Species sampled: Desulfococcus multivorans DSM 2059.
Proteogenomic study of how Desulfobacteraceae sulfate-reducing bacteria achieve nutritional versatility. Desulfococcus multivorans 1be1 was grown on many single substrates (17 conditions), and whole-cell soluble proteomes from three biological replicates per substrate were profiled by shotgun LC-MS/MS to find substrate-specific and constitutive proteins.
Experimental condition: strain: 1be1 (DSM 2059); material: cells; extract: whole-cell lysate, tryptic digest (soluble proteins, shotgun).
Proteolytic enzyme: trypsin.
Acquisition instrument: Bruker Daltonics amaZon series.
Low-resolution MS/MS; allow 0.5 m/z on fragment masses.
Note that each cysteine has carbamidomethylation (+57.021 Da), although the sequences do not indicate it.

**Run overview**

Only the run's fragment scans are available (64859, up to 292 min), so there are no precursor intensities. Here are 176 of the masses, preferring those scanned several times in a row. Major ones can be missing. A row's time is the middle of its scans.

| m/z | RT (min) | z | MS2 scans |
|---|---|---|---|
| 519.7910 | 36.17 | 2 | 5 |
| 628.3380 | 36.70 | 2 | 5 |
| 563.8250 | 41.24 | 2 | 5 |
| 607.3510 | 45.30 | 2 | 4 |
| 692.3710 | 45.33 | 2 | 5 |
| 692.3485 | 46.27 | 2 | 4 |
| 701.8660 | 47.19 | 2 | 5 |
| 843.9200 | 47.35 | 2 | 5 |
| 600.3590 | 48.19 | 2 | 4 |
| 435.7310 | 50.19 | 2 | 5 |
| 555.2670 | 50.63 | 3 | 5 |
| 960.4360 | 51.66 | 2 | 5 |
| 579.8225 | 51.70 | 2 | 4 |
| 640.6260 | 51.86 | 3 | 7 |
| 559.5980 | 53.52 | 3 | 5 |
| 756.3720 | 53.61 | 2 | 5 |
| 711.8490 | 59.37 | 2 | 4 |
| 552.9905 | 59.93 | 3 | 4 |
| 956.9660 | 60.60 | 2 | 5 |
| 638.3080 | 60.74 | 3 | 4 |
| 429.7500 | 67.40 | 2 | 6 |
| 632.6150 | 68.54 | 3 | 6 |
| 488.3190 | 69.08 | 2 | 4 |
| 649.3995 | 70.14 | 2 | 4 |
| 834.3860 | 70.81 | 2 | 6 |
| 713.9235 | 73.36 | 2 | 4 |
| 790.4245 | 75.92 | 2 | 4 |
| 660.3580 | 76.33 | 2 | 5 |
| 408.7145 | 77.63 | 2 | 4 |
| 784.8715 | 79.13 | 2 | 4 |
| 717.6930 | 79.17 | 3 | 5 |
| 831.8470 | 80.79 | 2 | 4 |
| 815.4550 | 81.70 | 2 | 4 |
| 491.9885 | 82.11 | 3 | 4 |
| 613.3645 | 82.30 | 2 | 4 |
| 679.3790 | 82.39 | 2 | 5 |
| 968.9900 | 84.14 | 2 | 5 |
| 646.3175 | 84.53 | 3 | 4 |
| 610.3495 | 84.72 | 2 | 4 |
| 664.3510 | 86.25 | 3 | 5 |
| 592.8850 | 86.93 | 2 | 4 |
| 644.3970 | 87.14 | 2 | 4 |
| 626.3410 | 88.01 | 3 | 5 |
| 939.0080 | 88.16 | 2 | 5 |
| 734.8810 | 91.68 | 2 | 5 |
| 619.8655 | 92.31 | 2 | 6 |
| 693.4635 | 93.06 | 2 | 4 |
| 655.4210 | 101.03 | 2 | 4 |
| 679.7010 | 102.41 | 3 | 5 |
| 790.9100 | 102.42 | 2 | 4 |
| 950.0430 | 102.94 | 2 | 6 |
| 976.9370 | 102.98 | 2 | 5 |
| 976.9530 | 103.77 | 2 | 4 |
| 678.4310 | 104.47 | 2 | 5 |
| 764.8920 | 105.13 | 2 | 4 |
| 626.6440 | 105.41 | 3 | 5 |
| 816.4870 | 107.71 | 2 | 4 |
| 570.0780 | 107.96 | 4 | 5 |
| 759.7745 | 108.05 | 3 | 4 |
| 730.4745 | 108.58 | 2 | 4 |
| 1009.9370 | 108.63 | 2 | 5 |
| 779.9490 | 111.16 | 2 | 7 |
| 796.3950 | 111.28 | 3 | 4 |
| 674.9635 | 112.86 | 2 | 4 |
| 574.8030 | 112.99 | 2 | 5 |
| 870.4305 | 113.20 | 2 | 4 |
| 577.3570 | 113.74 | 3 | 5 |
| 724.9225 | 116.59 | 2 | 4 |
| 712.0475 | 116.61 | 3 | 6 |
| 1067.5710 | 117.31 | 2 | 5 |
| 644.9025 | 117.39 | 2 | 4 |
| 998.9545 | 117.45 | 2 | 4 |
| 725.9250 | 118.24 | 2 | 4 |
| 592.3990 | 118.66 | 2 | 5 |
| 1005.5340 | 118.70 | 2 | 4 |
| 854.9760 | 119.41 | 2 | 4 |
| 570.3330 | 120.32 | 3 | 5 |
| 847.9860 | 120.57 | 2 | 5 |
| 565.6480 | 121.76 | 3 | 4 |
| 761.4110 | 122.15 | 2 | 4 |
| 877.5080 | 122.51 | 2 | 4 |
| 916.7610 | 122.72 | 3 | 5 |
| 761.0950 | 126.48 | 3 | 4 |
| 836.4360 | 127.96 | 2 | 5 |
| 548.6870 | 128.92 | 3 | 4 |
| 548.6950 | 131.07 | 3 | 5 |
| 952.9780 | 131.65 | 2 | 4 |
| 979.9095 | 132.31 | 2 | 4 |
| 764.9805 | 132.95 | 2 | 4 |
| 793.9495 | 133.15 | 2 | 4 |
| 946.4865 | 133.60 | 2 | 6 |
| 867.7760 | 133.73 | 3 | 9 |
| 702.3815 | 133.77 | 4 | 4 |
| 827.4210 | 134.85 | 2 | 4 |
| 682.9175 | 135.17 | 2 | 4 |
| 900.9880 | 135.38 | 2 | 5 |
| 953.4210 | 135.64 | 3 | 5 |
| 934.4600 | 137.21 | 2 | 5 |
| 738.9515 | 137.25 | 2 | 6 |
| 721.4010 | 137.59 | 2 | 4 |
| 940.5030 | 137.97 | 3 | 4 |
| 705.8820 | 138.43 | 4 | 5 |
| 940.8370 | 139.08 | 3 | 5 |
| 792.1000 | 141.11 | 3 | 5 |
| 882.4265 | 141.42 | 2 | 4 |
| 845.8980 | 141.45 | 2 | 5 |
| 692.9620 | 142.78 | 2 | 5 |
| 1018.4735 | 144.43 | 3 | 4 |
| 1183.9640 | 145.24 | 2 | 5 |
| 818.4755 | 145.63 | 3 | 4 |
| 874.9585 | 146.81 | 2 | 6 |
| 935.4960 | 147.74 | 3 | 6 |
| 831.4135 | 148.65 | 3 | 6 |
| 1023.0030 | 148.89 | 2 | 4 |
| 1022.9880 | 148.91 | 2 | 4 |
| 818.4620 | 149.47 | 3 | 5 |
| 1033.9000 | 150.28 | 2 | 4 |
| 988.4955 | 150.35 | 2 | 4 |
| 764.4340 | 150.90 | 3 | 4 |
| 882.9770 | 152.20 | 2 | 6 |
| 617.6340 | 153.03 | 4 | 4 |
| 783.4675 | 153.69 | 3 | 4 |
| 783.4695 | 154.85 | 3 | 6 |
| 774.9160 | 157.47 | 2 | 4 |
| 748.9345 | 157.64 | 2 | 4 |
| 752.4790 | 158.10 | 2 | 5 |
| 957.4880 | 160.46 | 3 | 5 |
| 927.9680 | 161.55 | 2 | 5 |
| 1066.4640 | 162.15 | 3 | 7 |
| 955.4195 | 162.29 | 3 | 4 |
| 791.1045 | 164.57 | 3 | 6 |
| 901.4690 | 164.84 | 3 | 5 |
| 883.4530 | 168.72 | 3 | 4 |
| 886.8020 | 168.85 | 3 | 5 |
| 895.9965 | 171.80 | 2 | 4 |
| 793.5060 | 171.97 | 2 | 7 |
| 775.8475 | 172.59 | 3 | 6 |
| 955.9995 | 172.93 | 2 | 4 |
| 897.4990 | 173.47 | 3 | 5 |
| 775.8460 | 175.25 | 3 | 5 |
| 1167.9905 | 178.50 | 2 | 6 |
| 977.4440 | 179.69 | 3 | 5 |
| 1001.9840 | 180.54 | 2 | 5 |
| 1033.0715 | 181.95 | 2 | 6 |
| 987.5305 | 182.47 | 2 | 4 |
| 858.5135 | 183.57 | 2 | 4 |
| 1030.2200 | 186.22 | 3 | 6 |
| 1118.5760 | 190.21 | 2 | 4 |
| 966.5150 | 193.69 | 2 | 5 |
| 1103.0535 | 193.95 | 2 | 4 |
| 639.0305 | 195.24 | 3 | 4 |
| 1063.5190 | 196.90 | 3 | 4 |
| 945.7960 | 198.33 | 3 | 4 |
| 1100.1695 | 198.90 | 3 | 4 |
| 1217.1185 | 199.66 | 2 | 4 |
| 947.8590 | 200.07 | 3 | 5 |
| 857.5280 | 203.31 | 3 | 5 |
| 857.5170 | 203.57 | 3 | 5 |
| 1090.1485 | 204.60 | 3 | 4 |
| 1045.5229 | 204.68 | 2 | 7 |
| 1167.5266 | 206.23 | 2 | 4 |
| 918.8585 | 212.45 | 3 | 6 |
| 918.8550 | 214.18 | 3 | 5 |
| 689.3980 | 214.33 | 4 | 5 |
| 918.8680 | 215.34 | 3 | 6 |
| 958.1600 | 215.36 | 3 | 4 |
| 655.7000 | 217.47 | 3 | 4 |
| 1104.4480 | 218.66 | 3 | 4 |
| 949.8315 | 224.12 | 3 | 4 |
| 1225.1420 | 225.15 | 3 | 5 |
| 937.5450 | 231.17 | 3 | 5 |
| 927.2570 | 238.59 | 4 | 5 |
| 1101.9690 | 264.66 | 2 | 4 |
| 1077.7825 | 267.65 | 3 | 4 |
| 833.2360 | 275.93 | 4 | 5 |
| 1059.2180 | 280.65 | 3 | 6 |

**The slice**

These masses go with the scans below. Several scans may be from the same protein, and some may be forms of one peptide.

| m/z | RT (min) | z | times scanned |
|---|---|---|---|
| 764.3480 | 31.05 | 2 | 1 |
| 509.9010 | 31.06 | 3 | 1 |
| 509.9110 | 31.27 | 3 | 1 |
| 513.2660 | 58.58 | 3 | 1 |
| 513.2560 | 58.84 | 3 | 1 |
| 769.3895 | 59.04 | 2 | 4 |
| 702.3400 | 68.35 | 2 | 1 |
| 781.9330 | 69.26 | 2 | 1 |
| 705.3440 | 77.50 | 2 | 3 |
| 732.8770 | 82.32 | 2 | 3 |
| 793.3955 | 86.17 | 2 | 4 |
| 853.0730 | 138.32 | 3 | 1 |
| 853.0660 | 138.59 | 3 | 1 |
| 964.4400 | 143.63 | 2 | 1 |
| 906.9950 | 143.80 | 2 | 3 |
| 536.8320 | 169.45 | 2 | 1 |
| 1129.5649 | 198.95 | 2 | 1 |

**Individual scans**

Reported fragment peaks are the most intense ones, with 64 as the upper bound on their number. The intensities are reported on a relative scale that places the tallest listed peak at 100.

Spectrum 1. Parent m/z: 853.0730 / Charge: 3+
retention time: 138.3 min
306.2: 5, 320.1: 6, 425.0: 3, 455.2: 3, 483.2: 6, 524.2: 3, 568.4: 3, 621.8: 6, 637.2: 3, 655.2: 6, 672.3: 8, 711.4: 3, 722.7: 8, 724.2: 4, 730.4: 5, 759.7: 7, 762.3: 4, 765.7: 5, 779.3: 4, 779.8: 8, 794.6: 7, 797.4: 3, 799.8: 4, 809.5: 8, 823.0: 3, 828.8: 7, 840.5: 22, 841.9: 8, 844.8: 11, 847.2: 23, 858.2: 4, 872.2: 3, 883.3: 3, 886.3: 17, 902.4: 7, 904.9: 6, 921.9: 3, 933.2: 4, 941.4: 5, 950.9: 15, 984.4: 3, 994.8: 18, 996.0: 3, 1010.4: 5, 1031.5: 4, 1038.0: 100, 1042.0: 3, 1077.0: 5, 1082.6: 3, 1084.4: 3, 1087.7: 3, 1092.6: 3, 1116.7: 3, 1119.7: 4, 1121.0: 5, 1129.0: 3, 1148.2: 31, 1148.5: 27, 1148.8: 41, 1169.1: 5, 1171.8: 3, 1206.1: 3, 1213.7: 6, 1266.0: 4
First choice: MMGYSSEDVLSDGGFGALTAHAGVGK
Match confidence: 99%
Next best: n/a
Assigned peaks: 1038.0 = y22++, 1148.2 = y24++, 847.2 = parent-H2O+++, 994.8 = y21++, 886.3 = y19++, 950.9 = y20++ or b19-H2O++, 722.7 = y16++, 483.2 = b4, 621.8 = y14++, 1213.7 = y25++, 320.1 = b3, 1206.1 = b25++, 883.3 = b8-H2O, 568.4 = y6

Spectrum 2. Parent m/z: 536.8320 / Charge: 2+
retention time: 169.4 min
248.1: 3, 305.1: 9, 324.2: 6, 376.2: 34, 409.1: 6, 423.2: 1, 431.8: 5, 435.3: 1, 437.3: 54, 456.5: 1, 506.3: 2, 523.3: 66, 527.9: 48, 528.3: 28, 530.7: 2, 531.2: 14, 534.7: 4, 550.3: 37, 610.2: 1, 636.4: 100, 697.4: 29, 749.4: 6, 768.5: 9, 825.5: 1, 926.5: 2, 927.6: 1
First choice: [-17.0265]-QVIILFAGTK
Match confidence: 99%
Next best: n/a
Assigned peaks: 636.4 = y6, 523.3 = y5, 437.3 = b4, 527.9 = parent-H2O++, 550.3 = b5, 376.2 = y4, 697.4 = b6, 305.1 = y3, 768.5 = b7, 324.2 = b3, 749.4 = y7, 409.1 = a4, 431.8 = y8++, 248.1 = y2, 926.5 = b9, 506.3 = y5-NH3, 927.6 = b9 isotope, 825.5 = b8

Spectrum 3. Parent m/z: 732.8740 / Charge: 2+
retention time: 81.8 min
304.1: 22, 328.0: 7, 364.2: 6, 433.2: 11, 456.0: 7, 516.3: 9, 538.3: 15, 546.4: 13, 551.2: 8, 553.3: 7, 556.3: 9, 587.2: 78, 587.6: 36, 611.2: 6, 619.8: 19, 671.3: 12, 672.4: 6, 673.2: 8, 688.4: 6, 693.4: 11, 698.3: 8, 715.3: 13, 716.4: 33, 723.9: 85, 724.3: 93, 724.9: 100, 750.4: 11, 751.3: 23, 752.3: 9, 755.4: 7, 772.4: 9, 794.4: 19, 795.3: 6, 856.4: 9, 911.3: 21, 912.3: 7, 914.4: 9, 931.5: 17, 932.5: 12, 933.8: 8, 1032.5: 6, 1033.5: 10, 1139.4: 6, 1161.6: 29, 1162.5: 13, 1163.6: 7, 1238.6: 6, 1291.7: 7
First choice: YEAGLHTFIEER
Match confidence: 99%
Next best: n/a
Assigned peaks: 724.3 = parent-H2O++, 587.2 = y10++, 1161.6 = b10, 304.1 = y2, 794.4 = y6, 931.5 = y7, 1162.5 = b10 isotope, 546.4 = y4, 932.5 = y7 isotope, 671.3 = b6, 693.4 = y5, 433.2 = y3, 914.4 = y7-NH3, 772.4 = b7, 516.3 = b5-H2O, 551.2 = y9++, 755.4 = b7-NH3, 672.4 = b6 isotope, 1032.5 = b9, 364.2 = b3, 795.3 = y6 isotope

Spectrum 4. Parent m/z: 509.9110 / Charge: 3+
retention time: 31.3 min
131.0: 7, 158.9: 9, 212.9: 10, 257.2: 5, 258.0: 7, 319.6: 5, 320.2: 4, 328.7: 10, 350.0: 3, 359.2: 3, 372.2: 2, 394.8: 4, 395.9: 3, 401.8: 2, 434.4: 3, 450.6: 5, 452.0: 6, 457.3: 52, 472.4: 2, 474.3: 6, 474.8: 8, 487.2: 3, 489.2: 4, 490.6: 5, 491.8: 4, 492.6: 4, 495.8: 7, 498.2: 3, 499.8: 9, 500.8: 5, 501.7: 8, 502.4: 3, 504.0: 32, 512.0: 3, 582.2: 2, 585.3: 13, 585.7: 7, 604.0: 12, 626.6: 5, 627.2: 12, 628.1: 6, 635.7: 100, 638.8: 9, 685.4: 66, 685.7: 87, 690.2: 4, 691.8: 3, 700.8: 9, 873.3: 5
First choice: SAVTFNHDEHNEK
Match confidence: 98%
Next best: n/a
Assigned peaks: 635.7 = y10++, 685.7 = y11++, 457.3 = y11+++, 504.0 = parent-H2O+++, 585.3 = y9++, 328.7 = y5++, 158.9 = b2, 501.7 = b9++, 131.0 = a2, 359.2 = b4, 512.0 = y8++, 372.2 = y3-H2O

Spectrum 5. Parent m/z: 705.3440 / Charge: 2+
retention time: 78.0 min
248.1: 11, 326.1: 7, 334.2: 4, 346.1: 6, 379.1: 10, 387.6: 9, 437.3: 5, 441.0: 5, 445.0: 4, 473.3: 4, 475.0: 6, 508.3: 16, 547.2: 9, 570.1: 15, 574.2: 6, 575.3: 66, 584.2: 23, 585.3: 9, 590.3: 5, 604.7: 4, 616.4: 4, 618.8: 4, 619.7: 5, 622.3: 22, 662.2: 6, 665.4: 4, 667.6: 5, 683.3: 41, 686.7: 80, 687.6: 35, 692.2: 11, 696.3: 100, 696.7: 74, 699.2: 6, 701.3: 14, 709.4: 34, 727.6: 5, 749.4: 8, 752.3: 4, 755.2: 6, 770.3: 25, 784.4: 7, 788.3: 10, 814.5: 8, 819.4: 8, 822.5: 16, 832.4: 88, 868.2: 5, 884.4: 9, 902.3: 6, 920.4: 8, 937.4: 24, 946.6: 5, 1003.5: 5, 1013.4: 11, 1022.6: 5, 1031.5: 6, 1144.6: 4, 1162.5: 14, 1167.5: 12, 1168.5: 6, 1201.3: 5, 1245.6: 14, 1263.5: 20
First choice: EITEDLSNEMTK
Match confidence: 99%
Next best: n/a
Assigned peaks: 696.3 = parent-H2O++, 575.3 = y10-H2O++, 683.3 = b6-H2O, 709.4 = y6, 770.3 = b7-H2O, 937.4 = y8, 584.2 = y10++, 622.3 = y5, 1263.5 = b11, 822.5 = y7, 508.3 = y4, 570.1 = b5-H2O, 1245.6 = b11-H2O, 701.3 = b6, 1162.5 = b10, 1167.5 = y10, 248.1 = y2, 692.2 = y6-NH3, 1013.4 = b9-H2O, 379.1 = y3, 788.3 = b7, 884.4 = b8-H2O, 920.4 = y8-NH3, 326.1 = b3-H2O, 1031.5 = b9, 902.3 = b8, 1168.5 = y10 isotope, 473.3 = b4, 1144.6 = b10-H2O

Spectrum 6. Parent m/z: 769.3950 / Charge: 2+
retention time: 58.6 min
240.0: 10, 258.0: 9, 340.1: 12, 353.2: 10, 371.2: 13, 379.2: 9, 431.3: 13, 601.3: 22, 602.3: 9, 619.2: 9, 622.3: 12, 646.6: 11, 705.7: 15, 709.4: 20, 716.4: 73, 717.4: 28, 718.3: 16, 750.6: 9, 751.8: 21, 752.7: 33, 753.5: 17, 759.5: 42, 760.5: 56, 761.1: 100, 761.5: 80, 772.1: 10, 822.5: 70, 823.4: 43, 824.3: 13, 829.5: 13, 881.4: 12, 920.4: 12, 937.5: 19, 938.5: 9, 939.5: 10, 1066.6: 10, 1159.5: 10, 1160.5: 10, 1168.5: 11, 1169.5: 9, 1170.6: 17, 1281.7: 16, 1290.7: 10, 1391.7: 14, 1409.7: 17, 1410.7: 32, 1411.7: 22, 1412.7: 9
Against scan 5, this peptide measures about 128.10 Da heavier. Shared peaks include scan 5's y3, y5, y6, y7 and y8. Moved by the same mass: that scan's b4 to 601.3 (b5 here), b6 to 829.5 (b7 here), b9 to 1159.5 (b10 here), b10 to 1290.7 (b11 here), b11 to 1391.7 (b12 here).
First choice: KEITEDLSNEMTK
Match confidence: 99%
Next best: n/a
Assigned peaks: 716.4 = b6, 822.5 = y7, 760.5 = parent-H2O++, 823.4 = y7 isotope, 717.4 = b6 isotope, 601.3 = b5, 709.4 = y6, 937.5 = y8, 1409.7 = y12, 1391.7 = b12, 371.2 = b3, 829.5 = b7, 920.4 = y8-NH3, 622.3 = y5, 1066.6 = y9, 1290.7 = b11, 353.2 = b3-H2O, 1159.5 = b10, 938.5 = y8 isotope, 602.3 = b5 isotope, 258.0 = b2, 379.2 = y3

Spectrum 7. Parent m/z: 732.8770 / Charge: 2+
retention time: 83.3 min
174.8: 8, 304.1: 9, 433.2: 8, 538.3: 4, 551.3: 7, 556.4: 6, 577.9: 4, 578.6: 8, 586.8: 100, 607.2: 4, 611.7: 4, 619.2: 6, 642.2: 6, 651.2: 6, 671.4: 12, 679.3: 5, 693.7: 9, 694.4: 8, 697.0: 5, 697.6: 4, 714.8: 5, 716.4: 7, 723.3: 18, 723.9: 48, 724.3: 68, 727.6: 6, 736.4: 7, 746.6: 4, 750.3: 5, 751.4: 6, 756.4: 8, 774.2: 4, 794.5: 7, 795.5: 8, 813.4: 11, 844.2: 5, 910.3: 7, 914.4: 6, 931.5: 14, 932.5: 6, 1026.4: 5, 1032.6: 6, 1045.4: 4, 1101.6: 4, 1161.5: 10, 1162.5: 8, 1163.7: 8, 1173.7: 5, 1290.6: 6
The same precursor as scan 3. Shared peaks include scan 3's b10, y2, y3, y5, y6, y7, y9++ and y10++.
First choice: YEAGLHTFIEER
Match confidence: 99%
Next best: n/a
Assigned peaks: 586.8 = y10++, 724.3 = parent-H2O++, 931.5 = y7, 671.4 = b6, 1161.5 = b10, 304.1 = y2, 693.7 = y5, 174.8 = y1, 433.2 = y3, 1162.5 = b10 isotope, 794.5 = y6, 551.3 = y9++, 914.4 = y7-NH3, 932.5 = y7 isotope, 1032.6 = b9, 1290.6 = b11, 1101.6 = y9

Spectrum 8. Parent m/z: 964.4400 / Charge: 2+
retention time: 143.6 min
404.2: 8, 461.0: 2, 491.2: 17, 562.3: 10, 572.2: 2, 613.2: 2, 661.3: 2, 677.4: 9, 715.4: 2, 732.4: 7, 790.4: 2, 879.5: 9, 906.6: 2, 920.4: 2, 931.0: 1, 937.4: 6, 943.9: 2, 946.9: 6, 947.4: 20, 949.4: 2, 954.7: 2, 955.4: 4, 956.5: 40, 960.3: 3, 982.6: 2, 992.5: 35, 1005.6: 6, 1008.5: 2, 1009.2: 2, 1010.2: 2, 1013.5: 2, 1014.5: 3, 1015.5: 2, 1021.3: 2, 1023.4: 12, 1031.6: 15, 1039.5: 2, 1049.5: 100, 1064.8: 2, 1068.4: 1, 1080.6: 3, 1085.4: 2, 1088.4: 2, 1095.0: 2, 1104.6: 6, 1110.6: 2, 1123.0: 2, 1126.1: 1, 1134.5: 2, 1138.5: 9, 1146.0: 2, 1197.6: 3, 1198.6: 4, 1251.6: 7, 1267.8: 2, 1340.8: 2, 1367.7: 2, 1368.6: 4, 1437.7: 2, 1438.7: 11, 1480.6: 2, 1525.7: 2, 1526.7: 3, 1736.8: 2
First choice: ELEAFAAFGSDLDASTQR
Match confidence: 99%
Next best: n/a
Assigned peaks: 1049.5 = y10, 992.5 = y9, 491.2 = y4, 1031.6 = y10-H2O, 1023.4 = b10, 562.3 = y5, 879.5 = b8, 677.4 = y6, 1138.5 = b11, 404.2 = y3, 1251.6 = b12, 732.4 = b7, 1005.6 = b10-H2O, 955.4 = parent-H2O++, 1736.8 = b17-NH3, 1437.7 = b14, 790.4 = y7

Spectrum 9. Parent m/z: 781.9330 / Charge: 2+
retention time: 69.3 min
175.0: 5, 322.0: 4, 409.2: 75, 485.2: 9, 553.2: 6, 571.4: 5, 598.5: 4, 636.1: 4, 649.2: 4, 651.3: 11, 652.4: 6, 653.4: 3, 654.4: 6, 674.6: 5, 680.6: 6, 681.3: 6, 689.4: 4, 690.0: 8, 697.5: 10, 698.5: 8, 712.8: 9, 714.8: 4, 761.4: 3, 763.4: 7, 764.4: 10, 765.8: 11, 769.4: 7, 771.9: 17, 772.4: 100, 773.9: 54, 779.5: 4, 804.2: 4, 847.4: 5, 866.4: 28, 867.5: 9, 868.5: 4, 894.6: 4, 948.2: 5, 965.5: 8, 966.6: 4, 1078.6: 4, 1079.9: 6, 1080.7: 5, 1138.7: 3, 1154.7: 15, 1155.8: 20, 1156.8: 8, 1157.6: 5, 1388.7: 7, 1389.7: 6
First choice: GQWLIVSQNQPHR
Match confidence: 99%
Next best: n/a
Assigned peaks: 772.4 = parent-H2O++, 409.2 = y3, 773.9 = parent-NH3++, 866.4 = y7, 1154.7 = b10, 651.3 = y5, 697.5 = b6, 485.2 = b4, 867.5 = y7 isotope, 965.5 = y8, 1388.7 = b12, 1389.7 = b12 isotope, 652.4 = y5 isotope, 175.0 = y1, 966.6 = y8 isotope, 894.6 = b8-H2O, 779.5 = y6, 1078.6 = y9, 689.4 = y11++, 761.4 = y6-H2O

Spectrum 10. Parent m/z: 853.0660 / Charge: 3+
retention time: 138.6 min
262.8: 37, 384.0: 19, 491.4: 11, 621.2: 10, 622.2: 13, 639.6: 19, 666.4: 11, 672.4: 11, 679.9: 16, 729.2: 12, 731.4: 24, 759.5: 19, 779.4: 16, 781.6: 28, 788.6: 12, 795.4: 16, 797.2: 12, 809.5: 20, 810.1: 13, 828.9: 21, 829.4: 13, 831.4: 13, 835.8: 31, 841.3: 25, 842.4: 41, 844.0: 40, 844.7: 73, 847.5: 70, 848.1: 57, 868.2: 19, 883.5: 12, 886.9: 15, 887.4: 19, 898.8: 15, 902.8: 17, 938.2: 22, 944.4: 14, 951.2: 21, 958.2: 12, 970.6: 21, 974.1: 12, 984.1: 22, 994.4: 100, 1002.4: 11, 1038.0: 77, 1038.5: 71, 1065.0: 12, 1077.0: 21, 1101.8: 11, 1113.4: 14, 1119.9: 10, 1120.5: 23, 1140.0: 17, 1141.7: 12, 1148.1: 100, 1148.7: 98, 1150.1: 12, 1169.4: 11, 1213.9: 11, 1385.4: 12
Same precursor as scan 1 and at about the same time. Shared peaks include that scan's y21++, y22++, y24++ and y25++.
First choice: MMGYSSEDVLSDGGFGALTAHAGVGK
Match confidence: 99%
Next best: n/a
Assigned peaks: 1148.1 = y24++, 994.4 = y21++, 1038.0 = y22++, 847.5 = parent-H2O+++, 844.0 = b17-H2O++, 828.9 = y18++, 951.2 = y20++ or b19-H2O++, 809.5 = y25+++, 639.6 = y7, 779.4 = y17++, 886.9 = y19++, 1113.4 = b10, 622.2 = y14++ or y7-NH3, 491.4 = y11++, 1213.9 = y25++, 1119.9 = y23++

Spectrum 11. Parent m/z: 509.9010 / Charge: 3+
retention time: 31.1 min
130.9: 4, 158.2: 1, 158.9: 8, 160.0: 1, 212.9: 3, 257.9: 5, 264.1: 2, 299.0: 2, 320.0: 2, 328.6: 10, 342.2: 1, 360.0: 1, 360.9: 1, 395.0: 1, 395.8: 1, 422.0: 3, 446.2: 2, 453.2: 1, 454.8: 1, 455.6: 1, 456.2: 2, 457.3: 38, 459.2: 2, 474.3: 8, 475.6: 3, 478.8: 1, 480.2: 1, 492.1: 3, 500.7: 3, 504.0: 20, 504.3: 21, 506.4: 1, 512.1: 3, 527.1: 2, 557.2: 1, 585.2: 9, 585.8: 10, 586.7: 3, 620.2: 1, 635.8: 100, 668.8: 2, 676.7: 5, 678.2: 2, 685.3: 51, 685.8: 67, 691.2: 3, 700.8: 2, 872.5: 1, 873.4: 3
Same precursor as scan 4 and at about the same time. Recurring here: scan 4's b2, y5++, y8++, y9++, y10++, y11++ and y11+++.
First choice: SAVTFNHDEHNEK
Match confidence: 99%
Next best: n/a
Assigned peaks: 635.8 = y10++, 685.8 = y11++, 457.3 = y11+++, 504.3 = parent-H2O+++, 328.6 = y5++, 585.2 = y9++, 158.9 = b2, 691.2 = b12++, 512.1 = y8++

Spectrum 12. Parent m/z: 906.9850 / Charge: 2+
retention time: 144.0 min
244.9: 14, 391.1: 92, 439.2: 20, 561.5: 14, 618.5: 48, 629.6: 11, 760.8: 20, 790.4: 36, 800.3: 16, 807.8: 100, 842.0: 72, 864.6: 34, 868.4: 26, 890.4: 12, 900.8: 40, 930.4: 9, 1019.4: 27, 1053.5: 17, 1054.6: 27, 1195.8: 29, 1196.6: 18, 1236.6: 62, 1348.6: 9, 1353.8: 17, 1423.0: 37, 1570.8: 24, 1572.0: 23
First choice: VVGPLYMGQSYGIGFPK
Match confidence: 90%
Next best: n/a
Assigned peaks: 807.8 = y15++, 391.1 = y3, 618.5 = y6, 1423.0 = b14, 1195.8 = b11, 868.4 = y8, 760.8 = b7, 1196.6 = b11 isotope, 1053.5 = y10, 561.5 = y5, 629.6 = b6, 1348.6 = b13-NH3

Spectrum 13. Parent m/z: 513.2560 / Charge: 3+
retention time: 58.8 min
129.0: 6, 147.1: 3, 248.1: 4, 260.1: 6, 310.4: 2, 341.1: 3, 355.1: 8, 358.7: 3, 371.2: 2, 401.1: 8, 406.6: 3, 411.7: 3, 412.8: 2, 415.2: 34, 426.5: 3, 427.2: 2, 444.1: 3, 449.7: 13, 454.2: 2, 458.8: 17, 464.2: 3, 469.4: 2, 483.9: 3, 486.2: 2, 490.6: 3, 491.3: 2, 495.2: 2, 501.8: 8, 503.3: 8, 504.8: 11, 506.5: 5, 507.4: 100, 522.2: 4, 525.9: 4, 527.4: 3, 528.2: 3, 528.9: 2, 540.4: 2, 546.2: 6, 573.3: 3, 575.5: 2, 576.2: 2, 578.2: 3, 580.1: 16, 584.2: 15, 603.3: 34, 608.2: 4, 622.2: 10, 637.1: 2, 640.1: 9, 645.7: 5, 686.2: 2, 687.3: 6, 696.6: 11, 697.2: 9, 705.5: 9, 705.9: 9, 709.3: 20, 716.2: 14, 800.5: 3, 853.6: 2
Same neutral mass as scan 6, at another charge and at about the same time. Recurring here: that scan's b3, b6, y5 and y6.
First choice: KEITEDLSNEMTK
Match confidence: 99%
Next best: n/a
Assigned peaks: 507.4 = parent-H2O+++, 415.2 = b7++, 709.3 = y6, 458.8 = b8++, 580.1 = b10++, 584.2 = y10++ or b5-NH3, 716.2 = b6, 449.7 = b8-H2O++, 696.6 = b12++ or y12-H2O++, 622.2 = y5, 705.5 = y12++, 355.1 = y6++, 645.7 = b11++, 248.1 = y2, 147.1 = y1, 411.7 = y7++, 358.7 = b6++, 469.4 = y8++, 371.2 = b3, 454.2 = b4-H2O

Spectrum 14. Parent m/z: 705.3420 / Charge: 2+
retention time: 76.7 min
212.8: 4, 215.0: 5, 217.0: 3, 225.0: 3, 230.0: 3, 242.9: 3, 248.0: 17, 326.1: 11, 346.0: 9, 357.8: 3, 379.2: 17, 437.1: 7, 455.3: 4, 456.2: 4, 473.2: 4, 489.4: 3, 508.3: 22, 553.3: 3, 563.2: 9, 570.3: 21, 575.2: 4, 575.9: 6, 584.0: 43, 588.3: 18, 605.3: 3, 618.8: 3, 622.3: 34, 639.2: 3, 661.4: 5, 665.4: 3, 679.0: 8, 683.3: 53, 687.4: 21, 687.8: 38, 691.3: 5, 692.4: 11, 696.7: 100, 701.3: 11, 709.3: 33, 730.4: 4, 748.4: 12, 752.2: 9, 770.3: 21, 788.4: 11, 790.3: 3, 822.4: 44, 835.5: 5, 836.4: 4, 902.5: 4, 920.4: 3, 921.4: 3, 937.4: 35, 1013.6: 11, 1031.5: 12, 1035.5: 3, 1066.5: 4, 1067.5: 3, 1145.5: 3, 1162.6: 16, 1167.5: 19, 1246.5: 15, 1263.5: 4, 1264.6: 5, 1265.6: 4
Same precursor as scan 5. Recurring here: scan 5's y2, y3, y4, y5, y6, y7, y8 and y10.
First choice: EITEDLSNEMTK
Match confidence: 99%
Next best: n/a
Assigned peaks: 696.7 = parent-H2O++, 683.3 = b6-H2O, 822.4 = y7, 937.4 = y8, 622.3 = y5, 709.3 = y6, 508.3 = y4, 770.3 = b7-H2O, 570.3 = b5-H2O, 1167.5 = y10, 588.3 = b5, 248.0 = y2, 379.2 = y3, 1162.6 = b10, 1246.5 = b11-NH3, 1031.5 = b9, 701.3 = b6, 788.4 = b7, 1013.6 = b9-H2O, 326.1 = b3-H2O, 692.4 = y6-NH3, 691.3 = y6-H2O, 455.3 = b4-H2O, 902.5 = b8, 473.2 = b4, 1066.5 = y9, 1263.5 = b11, 920.4 = y8-NH3, 1145.5 = b10-NH3, 1067.5 = y9 isotope, 605.3 = y5-NH3

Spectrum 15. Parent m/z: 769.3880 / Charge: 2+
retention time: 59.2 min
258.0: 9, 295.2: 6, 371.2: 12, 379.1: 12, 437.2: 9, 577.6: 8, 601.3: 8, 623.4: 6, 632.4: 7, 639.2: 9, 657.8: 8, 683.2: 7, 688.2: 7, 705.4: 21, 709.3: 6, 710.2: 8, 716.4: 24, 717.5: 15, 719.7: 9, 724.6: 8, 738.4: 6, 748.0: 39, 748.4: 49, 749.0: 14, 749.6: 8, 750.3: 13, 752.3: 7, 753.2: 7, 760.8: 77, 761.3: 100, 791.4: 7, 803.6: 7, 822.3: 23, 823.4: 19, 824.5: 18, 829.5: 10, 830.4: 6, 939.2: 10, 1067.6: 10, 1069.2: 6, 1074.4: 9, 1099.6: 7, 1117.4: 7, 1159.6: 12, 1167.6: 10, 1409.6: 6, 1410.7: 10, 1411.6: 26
Same precursor as scan 6. Recurring here: scan 6's b5, b6, b7, b10, y3, y6, y7 and y12.
First choice: KEITEDLSNEMTK
Match confidence: 99%
Next best: n/a
Assigned peaks: 761.3 = parent-NH3++, 760.8 = parent-H2O++, 716.4 = b6, 822.3 = y7, 705.4 = y12++, 371.2 = b3, 1159.6 = b10, 379.1 = y3, 1167.6 = y10, 829.5 = b7, 258.0 = b2, 601.3 = b5, 709.3 = y6, 1409.6 = y12, 830.4 = b7 isotope

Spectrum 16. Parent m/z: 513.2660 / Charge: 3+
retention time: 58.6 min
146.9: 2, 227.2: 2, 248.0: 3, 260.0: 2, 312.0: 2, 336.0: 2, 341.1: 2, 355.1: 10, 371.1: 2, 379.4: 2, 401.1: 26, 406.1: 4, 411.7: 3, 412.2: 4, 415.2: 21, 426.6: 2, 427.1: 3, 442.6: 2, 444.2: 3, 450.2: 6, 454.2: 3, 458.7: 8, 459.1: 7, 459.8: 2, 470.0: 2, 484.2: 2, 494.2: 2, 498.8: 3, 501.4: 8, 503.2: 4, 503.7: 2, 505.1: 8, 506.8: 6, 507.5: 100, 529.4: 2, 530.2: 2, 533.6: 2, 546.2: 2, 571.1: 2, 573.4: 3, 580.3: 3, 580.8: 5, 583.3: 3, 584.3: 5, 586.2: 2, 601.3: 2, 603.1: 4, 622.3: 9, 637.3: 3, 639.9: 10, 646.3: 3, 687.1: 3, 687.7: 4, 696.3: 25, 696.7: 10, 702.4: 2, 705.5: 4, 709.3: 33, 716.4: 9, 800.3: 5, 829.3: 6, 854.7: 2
The same neutral mass as scan 6, at another charge and at about the same time. Recurring here: that scan's b3, b5, b6, b7, y5 and y6.
First choice: KEITEDLSNEMTK
Match confidence: 99%
Next best: n/a
Assigned peaks: 507.5 = parent-H2O+++, 709.3 = y6, 696.3 = b12++ or y12-H2O++, 415.2 = b7++, 355.1 = y6++, 622.3 = y5, 716.4 = b6, 458.7 = b8++, 829.3 = b7, 705.5 = y12++, 454.2 = b4-H2O, 580.3 = b10++, 411.7 = y7++, 583.3 = b5-H2O, 371.1 = b3, 601.3 = b5

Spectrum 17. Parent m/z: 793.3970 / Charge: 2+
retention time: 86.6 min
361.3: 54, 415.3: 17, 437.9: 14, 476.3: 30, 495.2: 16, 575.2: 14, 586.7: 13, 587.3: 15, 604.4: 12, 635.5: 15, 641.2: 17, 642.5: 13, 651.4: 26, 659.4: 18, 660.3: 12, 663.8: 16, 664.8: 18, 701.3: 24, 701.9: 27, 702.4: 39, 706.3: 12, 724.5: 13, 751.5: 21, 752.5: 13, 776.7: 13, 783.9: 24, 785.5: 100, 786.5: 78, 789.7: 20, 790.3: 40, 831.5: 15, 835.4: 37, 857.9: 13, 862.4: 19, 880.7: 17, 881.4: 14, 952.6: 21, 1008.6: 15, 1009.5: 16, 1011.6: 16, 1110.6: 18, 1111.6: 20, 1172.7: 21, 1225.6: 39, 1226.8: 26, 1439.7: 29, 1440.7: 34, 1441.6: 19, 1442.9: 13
First choice: ALTEYGAEFKDTIK
Match confidence: 99%
Next best: n/a
Assigned peaks: 361.3 = y3, 1225.6 = b11, 835.4 = b8, 476.3 = y4, 1439.7 = b13, 701.3 = y12++, 751.5 = y6, 1110.6 = b10, 415.3 = b4, 663.8 = b12++, 587.3 = y5-NH3, 1008.6 = y9, 752.5 = y6 isotope, 604.4 = y5, 706.3 = b7

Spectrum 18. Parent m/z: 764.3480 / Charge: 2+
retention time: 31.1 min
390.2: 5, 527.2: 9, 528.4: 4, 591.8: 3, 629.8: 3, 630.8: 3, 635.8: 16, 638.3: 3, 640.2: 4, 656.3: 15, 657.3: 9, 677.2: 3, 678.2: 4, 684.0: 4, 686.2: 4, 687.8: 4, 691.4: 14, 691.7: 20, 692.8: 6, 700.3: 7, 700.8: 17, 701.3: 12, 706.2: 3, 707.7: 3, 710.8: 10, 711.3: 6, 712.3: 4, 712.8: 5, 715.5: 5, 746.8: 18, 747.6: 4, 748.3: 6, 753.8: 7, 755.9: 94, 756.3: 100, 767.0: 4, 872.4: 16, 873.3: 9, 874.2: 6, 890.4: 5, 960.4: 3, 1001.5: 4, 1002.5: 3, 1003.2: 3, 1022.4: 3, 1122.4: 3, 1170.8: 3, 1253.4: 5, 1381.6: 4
First choice: SAVTFNHDEHNEK
Match confidence: 99%
Next best: n/a
Assigned peaks: 756.3 = parent-NH3++, 691.7 = b12++, 872.4 = b8, 635.8 = y10++, 656.3 = y5, 873.3 = b8 isotope, 527.2 = y4, 890.4 = y7-H2O, 390.2 = y3, 1253.4 = y10-NH3, 1381.6 = b12, 1001.5 = b9, 528.4 = y4 isotope, 1002.5 = b9 isotope, 1022.4 = y8, 638.3 = y5-H2O

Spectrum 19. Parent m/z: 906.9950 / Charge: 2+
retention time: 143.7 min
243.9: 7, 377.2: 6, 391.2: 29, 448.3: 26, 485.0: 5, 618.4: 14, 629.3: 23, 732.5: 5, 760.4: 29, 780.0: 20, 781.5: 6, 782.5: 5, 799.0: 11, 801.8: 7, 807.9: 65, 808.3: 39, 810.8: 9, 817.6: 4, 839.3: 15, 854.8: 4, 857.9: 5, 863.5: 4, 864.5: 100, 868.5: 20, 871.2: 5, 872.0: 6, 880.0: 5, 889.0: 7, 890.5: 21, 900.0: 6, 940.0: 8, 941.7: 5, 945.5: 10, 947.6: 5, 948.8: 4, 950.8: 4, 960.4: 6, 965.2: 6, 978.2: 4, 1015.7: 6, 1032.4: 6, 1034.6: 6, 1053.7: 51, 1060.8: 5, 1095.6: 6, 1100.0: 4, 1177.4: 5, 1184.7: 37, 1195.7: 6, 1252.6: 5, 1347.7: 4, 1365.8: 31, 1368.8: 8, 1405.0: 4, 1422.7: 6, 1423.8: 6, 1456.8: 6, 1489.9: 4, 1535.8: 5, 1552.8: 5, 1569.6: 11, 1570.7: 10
The same precursor as scan 12 and at about the same time. Shared peaks include scan 12's b7, b11, b14, y3, y6, y8, y10 and y15++.
First choice: VVGPLYMGQSYGIGFPK
Match confidence: 99%
Next best: n/a
Assigned peaks: 807.9 = y15++, 1053.7 = y10, 1184.7 = y11, 1365.8 = b13, 760.4 = b7, 391.2 = y3, 448.3 = y4 or b5-H2O, 629.3 = b6, 868.5 = y8, 618.4 = y6, 1569.6 = b15, 799.0 = y15-H2O++, 945.5 = b9, 1570.7 = b15 isotope, 1015.7 = b10-NH3, 781.5 = y7, 1422.7 = b14, 1032.4 = b10, 1195.7 = b11, 1423.8 = b14 isotope, 732.5 = a7, 1552.8 = b15-NH3, 1252.6 = b12, 817.6 = b8

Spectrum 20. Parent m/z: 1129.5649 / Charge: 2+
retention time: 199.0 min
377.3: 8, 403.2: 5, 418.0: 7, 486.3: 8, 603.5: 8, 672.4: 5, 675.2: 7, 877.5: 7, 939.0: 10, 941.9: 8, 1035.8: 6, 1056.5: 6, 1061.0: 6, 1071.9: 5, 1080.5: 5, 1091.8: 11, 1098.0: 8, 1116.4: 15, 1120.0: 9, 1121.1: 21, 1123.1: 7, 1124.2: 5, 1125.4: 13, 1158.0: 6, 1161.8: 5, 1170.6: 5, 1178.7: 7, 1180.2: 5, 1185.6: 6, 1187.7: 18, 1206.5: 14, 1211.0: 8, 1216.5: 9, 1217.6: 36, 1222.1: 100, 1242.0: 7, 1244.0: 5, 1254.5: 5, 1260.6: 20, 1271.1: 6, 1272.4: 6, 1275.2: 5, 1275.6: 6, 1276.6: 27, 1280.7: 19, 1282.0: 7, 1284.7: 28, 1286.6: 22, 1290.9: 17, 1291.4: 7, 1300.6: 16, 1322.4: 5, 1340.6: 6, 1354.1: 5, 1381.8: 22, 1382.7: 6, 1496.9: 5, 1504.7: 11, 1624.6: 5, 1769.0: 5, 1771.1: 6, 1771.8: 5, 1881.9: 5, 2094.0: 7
First choice: AEVIDFSDPYYNAGLLIMVK
Match confidence: 90%
Next best: n/a
Assigned peaks: 1284.7 = y11, 1381.8 = y12, 1300.6 = b11, 603.5 = y5, 377.3 = y3, 877.5 = b8, 2094.0 = b19-H2O, 1382.7 = y12 isotope, 1881.9 = b17, 1769.0 = b16, 1496.9 = y13

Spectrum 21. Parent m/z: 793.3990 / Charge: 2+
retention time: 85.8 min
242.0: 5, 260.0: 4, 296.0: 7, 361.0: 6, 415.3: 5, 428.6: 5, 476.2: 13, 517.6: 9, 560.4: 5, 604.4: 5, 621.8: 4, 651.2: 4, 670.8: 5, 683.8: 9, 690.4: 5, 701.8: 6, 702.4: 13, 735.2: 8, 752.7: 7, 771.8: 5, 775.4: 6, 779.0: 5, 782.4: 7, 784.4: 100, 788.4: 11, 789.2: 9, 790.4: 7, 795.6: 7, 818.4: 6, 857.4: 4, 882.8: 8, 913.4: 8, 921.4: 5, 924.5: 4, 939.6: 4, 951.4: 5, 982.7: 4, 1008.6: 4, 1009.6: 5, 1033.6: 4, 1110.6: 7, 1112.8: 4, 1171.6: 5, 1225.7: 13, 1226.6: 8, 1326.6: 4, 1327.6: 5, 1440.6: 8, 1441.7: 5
The same precursor as scan 17. The peaks in common include that scan's b4, b10, b11, y3, y4, y5 and y9.
First choice: ALTEYGAEFKDTIK
Match confidence: 99%
Next best: n/a
Assigned peaks: 784.4 = parent-H2O++, 1225.7 = b11, 476.2 = y4, 1226.6 = b11 isotope, 1110.6 = b10, 361.0 = y3, 560.4 = b5-H2O, 604.4 = y5, 951.4 = y8, 415.3 = b4, 1171.6 = y10, 1008.6 = y9, 260.0 = y2, 1326.6 = b12

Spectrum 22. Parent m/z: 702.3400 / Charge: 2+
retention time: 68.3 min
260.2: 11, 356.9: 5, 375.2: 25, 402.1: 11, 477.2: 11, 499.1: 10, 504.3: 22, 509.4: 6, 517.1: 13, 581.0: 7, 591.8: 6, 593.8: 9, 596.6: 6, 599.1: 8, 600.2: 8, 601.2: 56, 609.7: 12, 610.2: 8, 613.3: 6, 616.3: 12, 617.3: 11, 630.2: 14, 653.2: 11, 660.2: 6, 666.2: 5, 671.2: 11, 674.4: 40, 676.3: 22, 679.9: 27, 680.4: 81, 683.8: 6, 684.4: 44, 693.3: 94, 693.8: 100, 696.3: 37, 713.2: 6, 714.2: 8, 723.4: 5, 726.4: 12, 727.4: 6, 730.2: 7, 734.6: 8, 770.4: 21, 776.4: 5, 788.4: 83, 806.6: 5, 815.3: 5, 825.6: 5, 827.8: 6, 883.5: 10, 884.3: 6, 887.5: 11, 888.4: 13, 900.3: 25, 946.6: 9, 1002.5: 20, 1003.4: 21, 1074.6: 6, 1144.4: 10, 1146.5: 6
First choice: ADNTDVNGIEDLK
Match confidence: 99%
Next best: n/a
Assigned peaks: 693.8 = parent-H2O++, 788.4 = y7, 674.4 = y6, 375.2 = y3, 900.3 = b9, 504.3 = y4, 770.4 = y7-H2O, 1002.5 = y9, 517.1 = b5, 616.3 = b6, 609.7 = y11++, 617.3 = y5, 887.5 = y8, 402.1 = b4, 260.2 = y2, 1144.4 = b11, 499.1 = b5-H2O, 730.2 = b7, 713.2 = b7-NH3

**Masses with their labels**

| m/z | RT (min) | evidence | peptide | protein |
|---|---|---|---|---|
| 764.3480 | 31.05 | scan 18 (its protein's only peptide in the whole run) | SAVTFNHDEHNEK | Cytochrome c, class III, conserved region (S7V7A1) (rests on one peptide) |
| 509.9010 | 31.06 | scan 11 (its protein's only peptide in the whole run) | SAVTFNHDEHNEK | Cytochrome c, class III, conserved region (S7V7A1) (rests on one peptide) |
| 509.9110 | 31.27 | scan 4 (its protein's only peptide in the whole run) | SAVTFNHDEHNEK | Cytochrome c, class III, conserved region (S7V7A1) (rests on one peptide) |
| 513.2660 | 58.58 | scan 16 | KEITEDLSNEMTK | atpA |
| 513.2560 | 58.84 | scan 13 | KEITEDLSNEMTK | atpA |
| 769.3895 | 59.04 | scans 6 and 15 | KEITEDLSNEMTK | atpA |
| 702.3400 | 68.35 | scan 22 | ADNTDVNGIEDLK | ABC-type transporter, periplasmic subunit family 3 (S7VAV6) |
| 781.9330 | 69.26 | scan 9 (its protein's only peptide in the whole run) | GQWLIVSQNQPHR | Uncharacterized protein (S7UZH2) (rests on one peptide) |
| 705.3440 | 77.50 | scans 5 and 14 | EITEDLSNEMTK | atpA |
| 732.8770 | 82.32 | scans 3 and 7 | YEAGLHTFIEER | atpA |
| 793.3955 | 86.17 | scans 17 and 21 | ALTEYGAEFKDTIK | atpA |
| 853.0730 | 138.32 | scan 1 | MMGYSSEDVLSDGGFGALTAHAGVGK | Cytoplasmic protein (S7UXZ4) |
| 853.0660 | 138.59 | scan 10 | MMGYSSEDVLSDGGFGALTAHAGVGK | Cytoplasmic protein (S7UXZ4) |
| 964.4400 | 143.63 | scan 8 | ELEAFAAFGSDLDASTQR | atpA |
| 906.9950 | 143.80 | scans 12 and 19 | VVGPLYMGQSYGIGFPK | ABC-type transporter, periplasmic subunit family 3 (S7VAV6) |
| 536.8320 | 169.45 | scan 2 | [-17.0265]-QVIILFAGTK | atpA |
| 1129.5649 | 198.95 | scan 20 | AEVIDFSDPYYNAGLLIMVK | ABC-type transporter, periplasmic subunit family 3 (S7VAV6) |

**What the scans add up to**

- Scans 2, 3, 5, 6, 7, 8, 13, 14, 15, 16, 17 and 21: 6 peptides of ATP synthase subunit alpha (atpA, S7UXU7). These scans cover residues 391-408, 433-442, 456-467 and 479-505 of its 505 residues.
- Scans 12, 19, 20 and 22: 3 peptides of ABC-type transporter, periplasmic subunit family 3 (dsmv_1917, S7VAV6). These scans cover residues 98-130 and 198-214 of its 248 residues.